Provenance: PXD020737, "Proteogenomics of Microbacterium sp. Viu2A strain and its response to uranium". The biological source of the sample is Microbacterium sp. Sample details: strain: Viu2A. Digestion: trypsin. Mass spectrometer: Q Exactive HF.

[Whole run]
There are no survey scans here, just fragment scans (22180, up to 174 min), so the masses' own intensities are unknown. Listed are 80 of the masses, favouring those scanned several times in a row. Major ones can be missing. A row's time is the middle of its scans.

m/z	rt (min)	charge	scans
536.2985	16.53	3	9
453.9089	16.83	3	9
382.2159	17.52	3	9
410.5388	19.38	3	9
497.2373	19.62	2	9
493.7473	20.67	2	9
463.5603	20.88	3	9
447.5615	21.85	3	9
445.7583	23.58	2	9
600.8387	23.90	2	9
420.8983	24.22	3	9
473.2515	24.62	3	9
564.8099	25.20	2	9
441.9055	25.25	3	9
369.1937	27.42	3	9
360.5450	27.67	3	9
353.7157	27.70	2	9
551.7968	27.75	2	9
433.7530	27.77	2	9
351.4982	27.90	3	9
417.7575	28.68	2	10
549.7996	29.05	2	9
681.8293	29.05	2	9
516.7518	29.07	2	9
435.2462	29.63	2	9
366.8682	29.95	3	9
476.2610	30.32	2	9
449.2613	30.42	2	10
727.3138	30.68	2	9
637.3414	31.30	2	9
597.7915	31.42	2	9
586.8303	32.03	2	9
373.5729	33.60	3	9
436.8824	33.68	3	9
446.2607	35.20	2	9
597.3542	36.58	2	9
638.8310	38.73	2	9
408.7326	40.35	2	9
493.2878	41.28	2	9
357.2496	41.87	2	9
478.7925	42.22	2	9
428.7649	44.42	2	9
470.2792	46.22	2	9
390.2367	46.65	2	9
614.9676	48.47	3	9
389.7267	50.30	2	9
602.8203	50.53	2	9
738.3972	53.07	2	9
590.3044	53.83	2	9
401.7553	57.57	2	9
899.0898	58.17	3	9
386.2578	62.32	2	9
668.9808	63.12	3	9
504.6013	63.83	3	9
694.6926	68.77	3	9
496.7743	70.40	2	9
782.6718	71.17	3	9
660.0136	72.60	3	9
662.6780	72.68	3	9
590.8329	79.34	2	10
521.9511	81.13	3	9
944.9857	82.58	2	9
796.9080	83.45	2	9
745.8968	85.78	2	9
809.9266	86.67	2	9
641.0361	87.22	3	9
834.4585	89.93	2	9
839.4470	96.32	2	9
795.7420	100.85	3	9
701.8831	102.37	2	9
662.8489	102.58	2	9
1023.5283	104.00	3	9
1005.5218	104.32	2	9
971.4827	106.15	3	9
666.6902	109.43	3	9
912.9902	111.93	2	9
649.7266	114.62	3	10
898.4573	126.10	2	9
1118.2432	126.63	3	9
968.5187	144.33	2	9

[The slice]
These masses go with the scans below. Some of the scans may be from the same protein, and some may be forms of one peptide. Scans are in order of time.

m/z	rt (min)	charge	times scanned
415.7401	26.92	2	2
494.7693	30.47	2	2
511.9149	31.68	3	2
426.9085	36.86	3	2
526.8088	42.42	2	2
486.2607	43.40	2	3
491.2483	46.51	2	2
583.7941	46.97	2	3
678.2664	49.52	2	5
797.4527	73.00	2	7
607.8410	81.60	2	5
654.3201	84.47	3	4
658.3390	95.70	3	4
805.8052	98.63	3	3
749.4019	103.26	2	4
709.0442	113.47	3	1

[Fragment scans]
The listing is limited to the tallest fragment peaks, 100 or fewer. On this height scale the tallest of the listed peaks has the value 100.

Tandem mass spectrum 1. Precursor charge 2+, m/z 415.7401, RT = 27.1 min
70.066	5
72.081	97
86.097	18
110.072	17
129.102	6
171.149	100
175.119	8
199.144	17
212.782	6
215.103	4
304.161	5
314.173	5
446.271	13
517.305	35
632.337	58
Identified fragments:
m/z 175.119: y1 +R
m/z 446.271: y4 +GTL
m/z 517.305: y5 +A
m/z 632.337: y6 +D
m/z 199.144: b2 +VV
m/z 314.173: b3 +D
m/z 171.149: a2
m/z 215.103: VD internal
m/z 72.081: imm V
m/z 86.097: imm L/I
Assignment: VVDAGTLR
Confidence in the match: 0.99

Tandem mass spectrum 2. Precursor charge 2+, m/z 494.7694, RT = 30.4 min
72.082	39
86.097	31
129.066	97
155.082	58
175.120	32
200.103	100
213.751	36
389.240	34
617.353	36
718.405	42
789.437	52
Identified fragments:
m/z 389.240: y3 +ELK
m/z 617.353: y5 +EV
m/z 718.405: y6 +T
m/z 789.437: y7 +A
m/z 129.066: b2 +AG
m/z 200.103: b3 +A
m/z 72.082: imm V
m/z 86.097: imm L/I
Assignment: AGAATEVELK
Confidence in the match: 0.99

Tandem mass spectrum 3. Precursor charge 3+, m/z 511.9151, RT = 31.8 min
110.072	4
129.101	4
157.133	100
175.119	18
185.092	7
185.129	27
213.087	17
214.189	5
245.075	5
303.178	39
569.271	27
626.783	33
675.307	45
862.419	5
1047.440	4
Identified fragments:
m/z 175.119: y1 +R
m/z 303.178: y2 +Q
m/z 569.271: y9(2+)
m/z 626.783: y10(2+) +D
m/z 675.307: y11(2+) +P
m/z 185.129: b2 +AL
m/z 862.419: y7-NH3
m/z 157.133: a2
m/z 185.092: PD-CO internal
m/z 213.087: PD internal
m/z 245.075: DE internal
Assignment: ALPDEEGARYEQR
Confidence in the match: 0.90

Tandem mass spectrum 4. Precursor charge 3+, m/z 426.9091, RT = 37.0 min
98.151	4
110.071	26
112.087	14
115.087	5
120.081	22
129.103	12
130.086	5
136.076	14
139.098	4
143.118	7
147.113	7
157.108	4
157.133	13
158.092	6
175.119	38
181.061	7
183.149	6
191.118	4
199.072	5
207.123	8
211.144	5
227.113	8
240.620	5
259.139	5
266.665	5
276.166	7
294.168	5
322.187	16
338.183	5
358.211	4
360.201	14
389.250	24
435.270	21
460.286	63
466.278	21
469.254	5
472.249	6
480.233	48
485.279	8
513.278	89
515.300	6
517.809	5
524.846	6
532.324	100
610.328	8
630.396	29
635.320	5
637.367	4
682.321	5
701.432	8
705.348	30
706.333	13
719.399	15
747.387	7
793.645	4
Identified fragments:
m/z 175.119: y1 +R
m/z 322.187: y2 +F
m/z 435.270: y3 +L
m/z 532.324: y4 +P
m/z 266.665: y4(2+)
m/z 513.278: b5
m/z 610.328: b6 +P
m/z 747.387: b7 +H
m/z 157.108: y1-H2O
m/z 158.092: y1-NH3
m/z 515.300: y4-NH3
m/z 227.113: b2-NH3
m/z 485.279: a5
m/z 183.149: PL-CO internal
m/z 211.144: PL internal
m/z 358.211: PLF internal
m/z 110.071: imm H
m/z 112.087: imm R-NH3
m/z 120.081: imm F
Assignment: SRPTAPHPLFR
Confidence in the match: 0.90
Another precursor seems to contribute: RHEGPAGIALTR (3+), giving y2 276.166, b2 294.168, y3 389.250, y4 460.286, b4 480.233, y6 630.396, y7 701.432

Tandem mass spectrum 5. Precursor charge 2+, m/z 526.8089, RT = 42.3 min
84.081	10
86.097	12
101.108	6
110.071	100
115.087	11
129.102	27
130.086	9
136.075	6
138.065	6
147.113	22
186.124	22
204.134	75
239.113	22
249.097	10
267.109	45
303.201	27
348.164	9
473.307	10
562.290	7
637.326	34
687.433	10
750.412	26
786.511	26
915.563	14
Identified fragments:
m/z 147.113: y1 +K
m/z 204.134: y2 +G
m/z 303.201: y3 +V
m/z 473.307: y5 +GL
m/z 687.433: y7 +TI
m/z 786.511: y8 +V
m/z 915.563: y9 +E
m/z 267.109: b2 +HE
m/z 637.326: b6
m/z 750.412: b7 +L
m/z 129.102: y1-H2O
m/z 130.086: y1-NH3
m/z 186.124: y2-H2O
m/z 249.097: b2-H2O
m/z 348.164: b3-H2O
m/z 562.290: b5-H2O
m/z 239.113: a2
m/z 84.081: imm K-NH3
m/z 86.097: imm L/I
m/z 101.108: imm K
m/z 110.071: imm H
Assignment: HEVTIGLVGK
Confidence in the match: 0.99

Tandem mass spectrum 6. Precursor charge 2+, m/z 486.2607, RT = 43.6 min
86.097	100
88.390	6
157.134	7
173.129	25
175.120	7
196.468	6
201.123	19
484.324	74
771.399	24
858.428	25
Identified fragments:
m/z 175.120: y1 +R
m/z 484.324: y4 +PLV
m/z 771.399: y7 +GDD
m/z 858.428: y8 +S
m/z 201.123: b2 +LS
m/z 173.129: a2
m/z 86.097: imm L/I
Assignment: LSGDDPLVR
Confidence in the match: 0.99

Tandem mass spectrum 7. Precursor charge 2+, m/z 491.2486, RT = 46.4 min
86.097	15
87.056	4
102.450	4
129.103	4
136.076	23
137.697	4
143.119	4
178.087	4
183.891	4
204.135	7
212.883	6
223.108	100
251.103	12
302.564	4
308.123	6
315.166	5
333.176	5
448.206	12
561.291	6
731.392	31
Identified fragments:
m/z 204.135: y2 +GK
m/z 333.176: y3 +E
m/z 448.206: y4 +D
m/z 561.291: y5 +I
m/z 731.392: y7 +GL
m/z 251.103: b2 +SY
m/z 308.123: b3 +G
m/z 129.103: y1-H2O
m/z 315.166: y3-H2O
m/z 223.108: a2
m/z 86.097: imm L/I
m/z 136.076: imm Y
Assignment: SYGLIDEGK
Confidence in the match: 0.99

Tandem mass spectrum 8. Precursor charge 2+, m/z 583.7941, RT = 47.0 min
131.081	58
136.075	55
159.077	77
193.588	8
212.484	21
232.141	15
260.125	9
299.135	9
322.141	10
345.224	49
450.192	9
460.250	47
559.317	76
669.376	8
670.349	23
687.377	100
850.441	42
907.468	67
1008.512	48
Identified fragments:
m/z 232.141: y2 +GR
m/z 345.224: y3 +L
m/z 460.250: y4 +D
m/z 559.317: y5 +V
m/z 687.377: y6 +Q
m/z 850.441: y7 +Y
m/z 907.468: y8 +G
m/z 1008.512: y9 +T
m/z 159.077: b2 +SA
m/z 260.125: b3 +T
m/z 669.376: y6-H2O
m/z 670.349: y6-NH3
m/z 299.135: b4-H2O
m/z 131.081: a2
m/z 322.141: TGY internal
m/z 136.075: imm Y
Assignment: SATGYQVDLGR
Confidence in the match: 0.99

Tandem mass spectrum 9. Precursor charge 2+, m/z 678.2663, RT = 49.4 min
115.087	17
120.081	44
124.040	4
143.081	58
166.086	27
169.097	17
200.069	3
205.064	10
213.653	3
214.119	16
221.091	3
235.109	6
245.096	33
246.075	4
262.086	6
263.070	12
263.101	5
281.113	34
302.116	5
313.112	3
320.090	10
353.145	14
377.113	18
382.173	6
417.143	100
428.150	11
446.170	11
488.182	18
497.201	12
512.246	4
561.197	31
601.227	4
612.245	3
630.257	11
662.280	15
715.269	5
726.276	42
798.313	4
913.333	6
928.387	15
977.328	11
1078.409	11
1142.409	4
Identified fragments:
m/z 166.086: y1 +F
m/z 281.113: y2 +D
m/z 428.150: y3 +M[+15.9949]
m/z 726.276: y7
m/z 1142.409: y11
m/z 143.081: b2 +AA
m/z 214.119: b3 +A
m/z 630.257: b7
m/z 928.387: b11
m/z 263.101: y2-H2O
m/z 662.280: y7-CH4SO
m/z 1078.409: y11-CH4SO
m/z 612.245: b7-H2O
m/z 115.087: a2
m/z 169.097: AP internal
m/z 205.064: M[+15.9949]G internal
m/z 245.096: PM[+15.9949] internal
m/z 262.086: GGM[+15.9949] internal
m/z 263.070: M[+15.9949]D internal
m/z 302.116: PM[+15.9949]G internal
m/z 320.090: M[+15.9949]GD internal
m/z 377.113: GGM[+15.9949]D internal
m/z 417.143: PM[+15.9949]GD internal
m/z 446.170: PSGGM[+15.9949] internal
m/z 561.197: PSGGM[+15.9949]D internal
m/z 601.227: PM[+15.9949]GDPS internal
m/z 120.081: imm F
Assignment: AAAPM[+15.9949]GDPSGGM[+15.9949]DF
Confidence in the match: 0.90

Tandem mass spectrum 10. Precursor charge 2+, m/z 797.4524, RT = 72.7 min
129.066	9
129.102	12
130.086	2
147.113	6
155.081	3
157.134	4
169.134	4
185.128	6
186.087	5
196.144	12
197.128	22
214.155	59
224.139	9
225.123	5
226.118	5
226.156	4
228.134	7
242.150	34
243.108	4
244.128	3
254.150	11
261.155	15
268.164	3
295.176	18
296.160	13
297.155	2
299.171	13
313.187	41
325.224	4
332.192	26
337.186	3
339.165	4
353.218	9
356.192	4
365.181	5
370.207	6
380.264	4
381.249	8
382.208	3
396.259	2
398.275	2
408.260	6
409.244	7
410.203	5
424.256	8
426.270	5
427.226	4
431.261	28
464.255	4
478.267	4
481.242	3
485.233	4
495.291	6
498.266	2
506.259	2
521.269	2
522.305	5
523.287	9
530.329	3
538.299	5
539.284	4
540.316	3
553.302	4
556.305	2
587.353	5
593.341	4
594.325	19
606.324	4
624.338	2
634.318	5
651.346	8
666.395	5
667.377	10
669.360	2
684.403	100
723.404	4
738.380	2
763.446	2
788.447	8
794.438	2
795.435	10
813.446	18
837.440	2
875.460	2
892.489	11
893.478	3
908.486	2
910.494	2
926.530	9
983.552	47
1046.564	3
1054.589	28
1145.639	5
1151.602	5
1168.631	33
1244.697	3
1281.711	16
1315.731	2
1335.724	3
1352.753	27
Identified fragments:
m/z 147.113: y1 +K
m/z 261.155: y2 +N
m/z 332.192: y3 +A
m/z 431.261: y4 +V
m/z 530.329: y5 +V
m/z 587.353: y6 +G
m/z 684.403: y7 +P
m/z 813.446: y8 +E
m/z 926.530: y9 +L
m/z 983.552: y10 +G
m/z 1054.589: y11 +A
m/z 1168.631: y12 +N
m/z 1281.711: y13 +L
m/z 1352.753: y14 +A
m/z 242.150: b2 +QI
m/z 313.187: b3 +A
m/z 426.270: b4 +L
m/z 540.316: b5 +N
m/z 910.494: b9
m/z 129.102: y1-H2O
m/z 130.086: y1-NH3
m/z 244.128: y2-NH3
m/z 667.377: y7-NH3
m/z 795.435: y8-H2O
m/z 1151.602: y12-NH3
m/z 1335.724: y14-NH3
m/z 224.139: b2-H2O
m/z 225.123: b2-NH3
m/z 295.176: b3-H2O
m/z 296.160: b3-NH3
m/z 408.260: b4-H2O
m/z 409.244: b4-NH3
m/z 522.305: b5-H2O
m/z 523.287: b5-NH3
m/z 593.341: b6-H2O
m/z 594.325: b6-NH3
m/z 651.346: b7-NH3
m/z 763.446: b8-H2O
m/z 892.489: b9-H2O
m/z 893.478: b9-NH3
m/z 1046.564: b11-H2O
m/z 1145.639: b12-H2O
m/z 1244.697: b13-H2O
m/z 1315.731: b14-H2O
m/z 214.155: a2
m/z 398.275: a4
m/z 788.447: prec-H2O(2+)
m/z 129.066: AG internal
m/z 155.081: PG internal
m/z 157.134: IA-CO internal
m/z 185.128: IA internal
m/z 186.087: NA internal
m/z 228.134: LN internal
m/z 243.108: NAG internal
m/z 254.150: PGV internal
m/z 299.171: ALN internal
m/z 353.218: PGVV internal
m/z 356.192: LNAG internal
m/z 370.207: ALNA internal
m/z 424.256: PGVVA internal
m/z 538.299: PGVVAN internal
Assignment: QIALNAGLEPGVVANK
Confidence in the match: 0.99

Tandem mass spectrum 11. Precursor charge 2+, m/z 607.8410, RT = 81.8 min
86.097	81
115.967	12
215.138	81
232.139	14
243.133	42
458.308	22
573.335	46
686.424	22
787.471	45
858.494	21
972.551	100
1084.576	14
Identified fragments:
m/z 232.139: y2 +GR
m/z 458.308: y4 +LL
m/z 573.335: y5 +D
m/z 686.424: y6 +L
m/z 787.471: y7 +T
m/z 858.494: y8 +A
m/z 972.551: y9 +N
m/z 243.133: b2 +LE
m/z 1084.576: y10-NH3
m/z 215.138: a2
m/z 86.097: imm L/I
Assignment: LENATLDLLGR
Confidence in the match: 0.99

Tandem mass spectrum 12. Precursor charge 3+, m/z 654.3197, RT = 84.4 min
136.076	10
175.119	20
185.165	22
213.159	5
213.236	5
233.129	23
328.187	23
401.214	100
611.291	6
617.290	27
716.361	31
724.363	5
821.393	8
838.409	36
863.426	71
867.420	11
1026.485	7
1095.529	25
Identified fragments:
m/z 175.119: y1 +R
m/z 401.214: y3 +PE
m/z 617.290: y5 +TD
m/z 716.361: y6 +V
m/z 863.426: y7 +F
m/z 1026.485: y8 +Y
m/z 724.363: b6
m/z 838.409: b7 +N
m/z 136.076: imm Y
Assignment: FDKGYINPYFVTDPER
Confidence in the match: 0.50
Could also be: FDKGYLNPYFVTDPER (0.50)

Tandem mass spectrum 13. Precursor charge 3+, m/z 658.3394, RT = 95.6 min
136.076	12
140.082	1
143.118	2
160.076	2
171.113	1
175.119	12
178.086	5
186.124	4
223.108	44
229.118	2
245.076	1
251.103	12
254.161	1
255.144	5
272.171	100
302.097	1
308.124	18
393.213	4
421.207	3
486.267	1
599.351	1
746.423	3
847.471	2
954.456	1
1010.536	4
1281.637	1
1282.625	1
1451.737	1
Identified fragments:
m/z 175.119: y1 +R
m/z 272.171: y2 +P
m/z 486.267: y4 +VD
m/z 599.351: y5 +L
m/z 746.423: y6 +F
m/z 847.471: y7 +T
m/z 1010.536: y8 +Y
m/z 251.103: b2 +SY
m/z 308.124: b3 +G
m/z 421.207: b4 +L
m/z 254.161: y2-H2O
m/z 255.144: y2-NH3
m/z 223.108: a2
m/z 393.213: a4
m/z 143.118: GL-CO internal
m/z 171.113: GL internal
m/z 186.124: GK internal
m/z 229.118: ID internal
m/z 245.076: DE internal
m/z 302.097: DEG internal
m/z 136.076: imm Y
Assignment: SYGLIDEGKYTFLVDPR
Confidence in the match: 0.99

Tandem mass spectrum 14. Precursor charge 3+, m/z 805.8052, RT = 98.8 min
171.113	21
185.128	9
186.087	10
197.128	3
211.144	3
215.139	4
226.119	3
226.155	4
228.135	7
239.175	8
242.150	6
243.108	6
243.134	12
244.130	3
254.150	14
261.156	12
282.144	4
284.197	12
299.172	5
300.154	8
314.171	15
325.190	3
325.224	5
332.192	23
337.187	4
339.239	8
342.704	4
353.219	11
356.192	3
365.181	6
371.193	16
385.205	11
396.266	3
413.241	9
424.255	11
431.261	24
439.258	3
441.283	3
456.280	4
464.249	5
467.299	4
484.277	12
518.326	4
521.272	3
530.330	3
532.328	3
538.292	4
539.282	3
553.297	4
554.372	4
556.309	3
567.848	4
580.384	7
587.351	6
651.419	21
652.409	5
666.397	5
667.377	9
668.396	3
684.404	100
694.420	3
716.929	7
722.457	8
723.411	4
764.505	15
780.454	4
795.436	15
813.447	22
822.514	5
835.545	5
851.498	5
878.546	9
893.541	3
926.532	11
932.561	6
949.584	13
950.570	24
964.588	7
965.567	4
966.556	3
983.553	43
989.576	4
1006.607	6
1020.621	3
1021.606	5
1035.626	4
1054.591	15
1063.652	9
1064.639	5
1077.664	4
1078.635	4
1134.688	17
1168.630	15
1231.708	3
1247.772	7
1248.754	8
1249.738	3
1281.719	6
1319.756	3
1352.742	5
Compared with scan 10, this peptide measures about 821.50 Da heavier. Shared peaks include that scan's y7, y8, y9, y10, y11, y12, y13 and y14. Shifted by that mass: scan 10's b2 to 1063.652 (b10 here), b3 to 1134.688 (b11 here), b4 to 1247.772 (b12 here).
Identified fragments:
m/z 261.156: y2 +NK
m/z 332.192: y3 +A
m/z 431.261: y4 +V
m/z 530.330: y5 +V
m/z 587.351: y6 +G
m/z 684.404: y7 +P
m/z 342.704: y7(2+)
m/z 813.447: y8 +E
m/z 926.532: y9 +L
m/z 983.553: y10 +G
m/z 1054.591: y11 +A
m/z 1168.630: y12 +N
m/z 1281.719: y13 +L
m/z 1352.742: y14 +A
m/z 171.113: b2 +VA
m/z 284.197: b3 +I
m/z 413.241: b4 +E
m/z 484.277: b5 +A
m/z 694.420: b7 +PL
m/z 822.514: b8 +K
m/z 950.570: b9 +Q
m/z 1063.652: b10 +I
m/z 532.328: b10(2+)
m/z 1134.688: b11 +A
m/z 567.848: b11(2+)
m/z 1247.772: b12 +L
m/z 716.929: b14(2+) +NA
m/z 244.130: y2-NH3
m/z 667.377: y7-NH3
m/z 795.436: y8-H2O
m/z 932.561: b9-H2O
m/z 456.280: a5
m/z 185.128: AI internal
m/z 186.087: NA internal
m/z 211.144: PL internal
m/z 215.139: IE-CO internal
m/z 228.135: LN internal
m/z 242.150: QI internal
m/z 243.108: NAG internal
m/z 243.134: IE internal
m/z 254.150: PGV internal
m/z 282.144: GLE-H2O internal
m/z 299.172: ALN internal
m/z 300.154: GLE internal
m/z 314.171: AIE internal
m/z 339.239: PLK internal
m/z 353.219: PGVV internal
m/z 356.192: LNAG internal
m/z 371.193: AGLE internal
m/z 424.255: PGVVA internal
m/z 441.283: KQIA internal
m/z 467.299: PLKQ internal
m/z 580.384: PLKQI internal
m/z 651.419: PLKQIA internal
Assignment: VAIEAPLKQIALNAGLEPGVVANK
Confidence in the match: 0.99

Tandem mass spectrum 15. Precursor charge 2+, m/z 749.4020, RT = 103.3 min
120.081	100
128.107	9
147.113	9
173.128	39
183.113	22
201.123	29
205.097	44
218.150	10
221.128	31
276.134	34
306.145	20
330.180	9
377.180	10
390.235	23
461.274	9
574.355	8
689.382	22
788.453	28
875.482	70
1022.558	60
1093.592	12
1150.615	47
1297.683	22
Identified fragments: none
Assignment: unknown

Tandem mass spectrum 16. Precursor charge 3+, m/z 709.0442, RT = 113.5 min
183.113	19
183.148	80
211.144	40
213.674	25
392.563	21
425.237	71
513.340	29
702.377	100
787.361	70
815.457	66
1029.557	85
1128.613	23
Identified fragments:
m/z 702.377: y7
m/z 815.457: y8 +I
m/z 1029.557: y10 +DV
m/z 1128.613: y11 +V
m/z 787.361: b8
m/z 183.148: PL-CO internal
m/z 211.144: PL internal
m/z 425.237: PLVD internal
Assignment: QVDASTGQPLVDVILDQAGAK
Confidence in the match: 0.90

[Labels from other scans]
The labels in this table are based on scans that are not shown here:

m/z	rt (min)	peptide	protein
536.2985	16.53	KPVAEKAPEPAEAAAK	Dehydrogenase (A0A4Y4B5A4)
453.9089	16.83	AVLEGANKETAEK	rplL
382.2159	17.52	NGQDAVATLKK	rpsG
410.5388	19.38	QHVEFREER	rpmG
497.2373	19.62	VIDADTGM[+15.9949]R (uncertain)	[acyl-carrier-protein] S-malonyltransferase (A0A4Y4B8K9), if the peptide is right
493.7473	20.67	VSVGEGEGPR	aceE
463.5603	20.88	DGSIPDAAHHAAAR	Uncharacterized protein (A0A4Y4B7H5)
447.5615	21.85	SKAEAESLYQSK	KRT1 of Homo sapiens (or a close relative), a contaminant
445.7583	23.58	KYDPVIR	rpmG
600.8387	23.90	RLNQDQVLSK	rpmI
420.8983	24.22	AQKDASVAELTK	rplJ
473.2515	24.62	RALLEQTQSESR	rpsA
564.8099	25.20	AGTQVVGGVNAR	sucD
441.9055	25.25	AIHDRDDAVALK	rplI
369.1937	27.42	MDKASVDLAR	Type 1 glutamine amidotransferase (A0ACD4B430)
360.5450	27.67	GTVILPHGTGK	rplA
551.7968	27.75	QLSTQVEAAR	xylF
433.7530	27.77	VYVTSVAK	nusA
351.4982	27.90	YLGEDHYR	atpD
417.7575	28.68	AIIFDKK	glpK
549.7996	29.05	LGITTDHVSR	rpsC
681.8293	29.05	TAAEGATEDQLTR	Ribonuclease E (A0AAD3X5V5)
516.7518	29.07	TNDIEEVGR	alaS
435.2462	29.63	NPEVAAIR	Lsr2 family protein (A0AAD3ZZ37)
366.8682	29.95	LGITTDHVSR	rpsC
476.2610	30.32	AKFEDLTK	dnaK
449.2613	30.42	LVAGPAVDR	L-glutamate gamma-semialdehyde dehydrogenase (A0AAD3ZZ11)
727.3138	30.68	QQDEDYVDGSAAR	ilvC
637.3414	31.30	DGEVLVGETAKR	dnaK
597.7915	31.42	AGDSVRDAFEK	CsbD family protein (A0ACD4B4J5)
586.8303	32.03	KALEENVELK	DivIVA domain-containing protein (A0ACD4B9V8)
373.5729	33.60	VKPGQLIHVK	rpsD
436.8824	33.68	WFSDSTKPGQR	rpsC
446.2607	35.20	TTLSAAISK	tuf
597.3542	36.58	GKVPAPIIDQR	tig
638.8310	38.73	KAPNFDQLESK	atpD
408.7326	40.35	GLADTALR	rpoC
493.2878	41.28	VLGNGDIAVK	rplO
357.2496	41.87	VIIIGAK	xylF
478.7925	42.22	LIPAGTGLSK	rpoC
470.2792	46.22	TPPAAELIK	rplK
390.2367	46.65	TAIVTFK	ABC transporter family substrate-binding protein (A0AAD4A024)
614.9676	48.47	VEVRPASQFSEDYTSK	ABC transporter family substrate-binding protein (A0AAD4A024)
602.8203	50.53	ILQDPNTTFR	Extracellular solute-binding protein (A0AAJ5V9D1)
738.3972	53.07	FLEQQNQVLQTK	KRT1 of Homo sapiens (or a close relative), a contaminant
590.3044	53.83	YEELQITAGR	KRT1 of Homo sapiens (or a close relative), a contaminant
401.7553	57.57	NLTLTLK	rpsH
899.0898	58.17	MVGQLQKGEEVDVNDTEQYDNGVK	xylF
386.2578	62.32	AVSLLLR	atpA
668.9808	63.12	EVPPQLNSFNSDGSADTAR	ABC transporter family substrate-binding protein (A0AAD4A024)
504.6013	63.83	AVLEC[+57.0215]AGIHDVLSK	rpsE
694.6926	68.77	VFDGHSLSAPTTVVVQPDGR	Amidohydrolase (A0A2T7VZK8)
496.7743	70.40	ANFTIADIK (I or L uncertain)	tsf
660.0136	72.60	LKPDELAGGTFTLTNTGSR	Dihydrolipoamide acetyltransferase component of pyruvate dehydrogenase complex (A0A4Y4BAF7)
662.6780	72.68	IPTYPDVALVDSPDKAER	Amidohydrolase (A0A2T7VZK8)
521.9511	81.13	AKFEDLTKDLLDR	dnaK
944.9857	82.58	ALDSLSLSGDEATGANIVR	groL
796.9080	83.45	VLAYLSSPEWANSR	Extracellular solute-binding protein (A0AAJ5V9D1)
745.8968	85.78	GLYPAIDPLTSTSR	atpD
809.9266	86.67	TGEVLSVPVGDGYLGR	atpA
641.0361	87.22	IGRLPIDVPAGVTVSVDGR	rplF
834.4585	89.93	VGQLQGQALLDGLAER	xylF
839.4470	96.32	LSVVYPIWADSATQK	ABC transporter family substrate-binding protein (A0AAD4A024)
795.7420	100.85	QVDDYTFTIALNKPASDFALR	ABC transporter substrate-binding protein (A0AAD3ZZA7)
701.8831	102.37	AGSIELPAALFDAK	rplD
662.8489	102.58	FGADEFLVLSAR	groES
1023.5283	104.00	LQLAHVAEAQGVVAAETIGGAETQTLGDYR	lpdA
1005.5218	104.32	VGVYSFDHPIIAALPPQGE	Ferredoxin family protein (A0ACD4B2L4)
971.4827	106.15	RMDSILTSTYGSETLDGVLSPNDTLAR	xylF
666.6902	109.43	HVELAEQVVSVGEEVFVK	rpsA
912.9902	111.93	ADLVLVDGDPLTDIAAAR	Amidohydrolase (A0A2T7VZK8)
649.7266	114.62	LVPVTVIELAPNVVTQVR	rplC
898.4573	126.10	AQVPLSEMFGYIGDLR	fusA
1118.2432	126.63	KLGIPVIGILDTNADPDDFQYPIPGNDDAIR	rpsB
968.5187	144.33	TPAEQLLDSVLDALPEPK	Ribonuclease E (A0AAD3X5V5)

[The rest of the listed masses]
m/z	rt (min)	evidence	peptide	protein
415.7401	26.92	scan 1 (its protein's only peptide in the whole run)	VVDAGTLR	N-acetyltransferase domain-containing protein (A0A4Y4BBH0) (rests on one peptide)
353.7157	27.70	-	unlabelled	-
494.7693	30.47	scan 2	AGAATEVELK	groL
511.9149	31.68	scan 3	ALPDEEGARYEQR	SDR family oxidoreductase (A0AAD3X0M5)
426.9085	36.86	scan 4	SRPTAPHPLFR	CTP synthase (A0ACD4B9K5)
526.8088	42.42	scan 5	HEVTIGLVGK	CTP synthase (A0ACD4B9K5)
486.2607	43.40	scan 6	LSGDDPLVR	dapF
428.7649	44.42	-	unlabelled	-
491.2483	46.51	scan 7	SYGLIDEGK	rplW
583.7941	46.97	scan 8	SATGYQVDLGR	dapF
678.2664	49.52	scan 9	AAAPM[+15.9949]GDPSGGM[+15.9949]DF	groL
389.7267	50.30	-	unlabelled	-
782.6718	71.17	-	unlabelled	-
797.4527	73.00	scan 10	QIALNAGLEPGVVANK	groL
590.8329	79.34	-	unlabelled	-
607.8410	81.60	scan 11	LENATLDLLGR	groL
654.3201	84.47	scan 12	FDKGYINPYFVTDPER (I or L uncertain)	groL
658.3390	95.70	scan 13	SYGLIDEGKYTFLVDPR	rplW
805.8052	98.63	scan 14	VAIEAPLKQIALNAGLEPGVVANK	groL
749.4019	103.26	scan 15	unlabelled	-
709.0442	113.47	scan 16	QVDASTGQPLVDVILDQAGAK	gnd

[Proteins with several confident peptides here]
- Scans 2, 9, 10, 11, 12 and 14: 6 peptides of Chaperonin GroEL (groL, A0ACD4B3T3, Microbacterium maritypicum). These scans cover residues 193-208, 307-317, 379-388, 443-466 and 526-539 of its 539 residues.
- Scans 4 and 5: 2 peptides of CTP synthase (NMQ05_06785, A0ACD4B9K5, Microbacterium maritypicum). These scans cover residues 303-312 and 532-542 of its 564 residues.
- Scans 6 and 8: 2 peptides of Diaminopimelate epimerase (dapF, A0ACD4B236, Microbacterium maritypicum). These scans cover residues 124-134 and 137-145 of its 290 residues.
- Scans 7 and 13: 2 peptides of 50S ribosomal protein L23 (rplW, A0ACD4B480, Microbacterium maritypicum). These scans cover residues 29-45 of its 107 residues.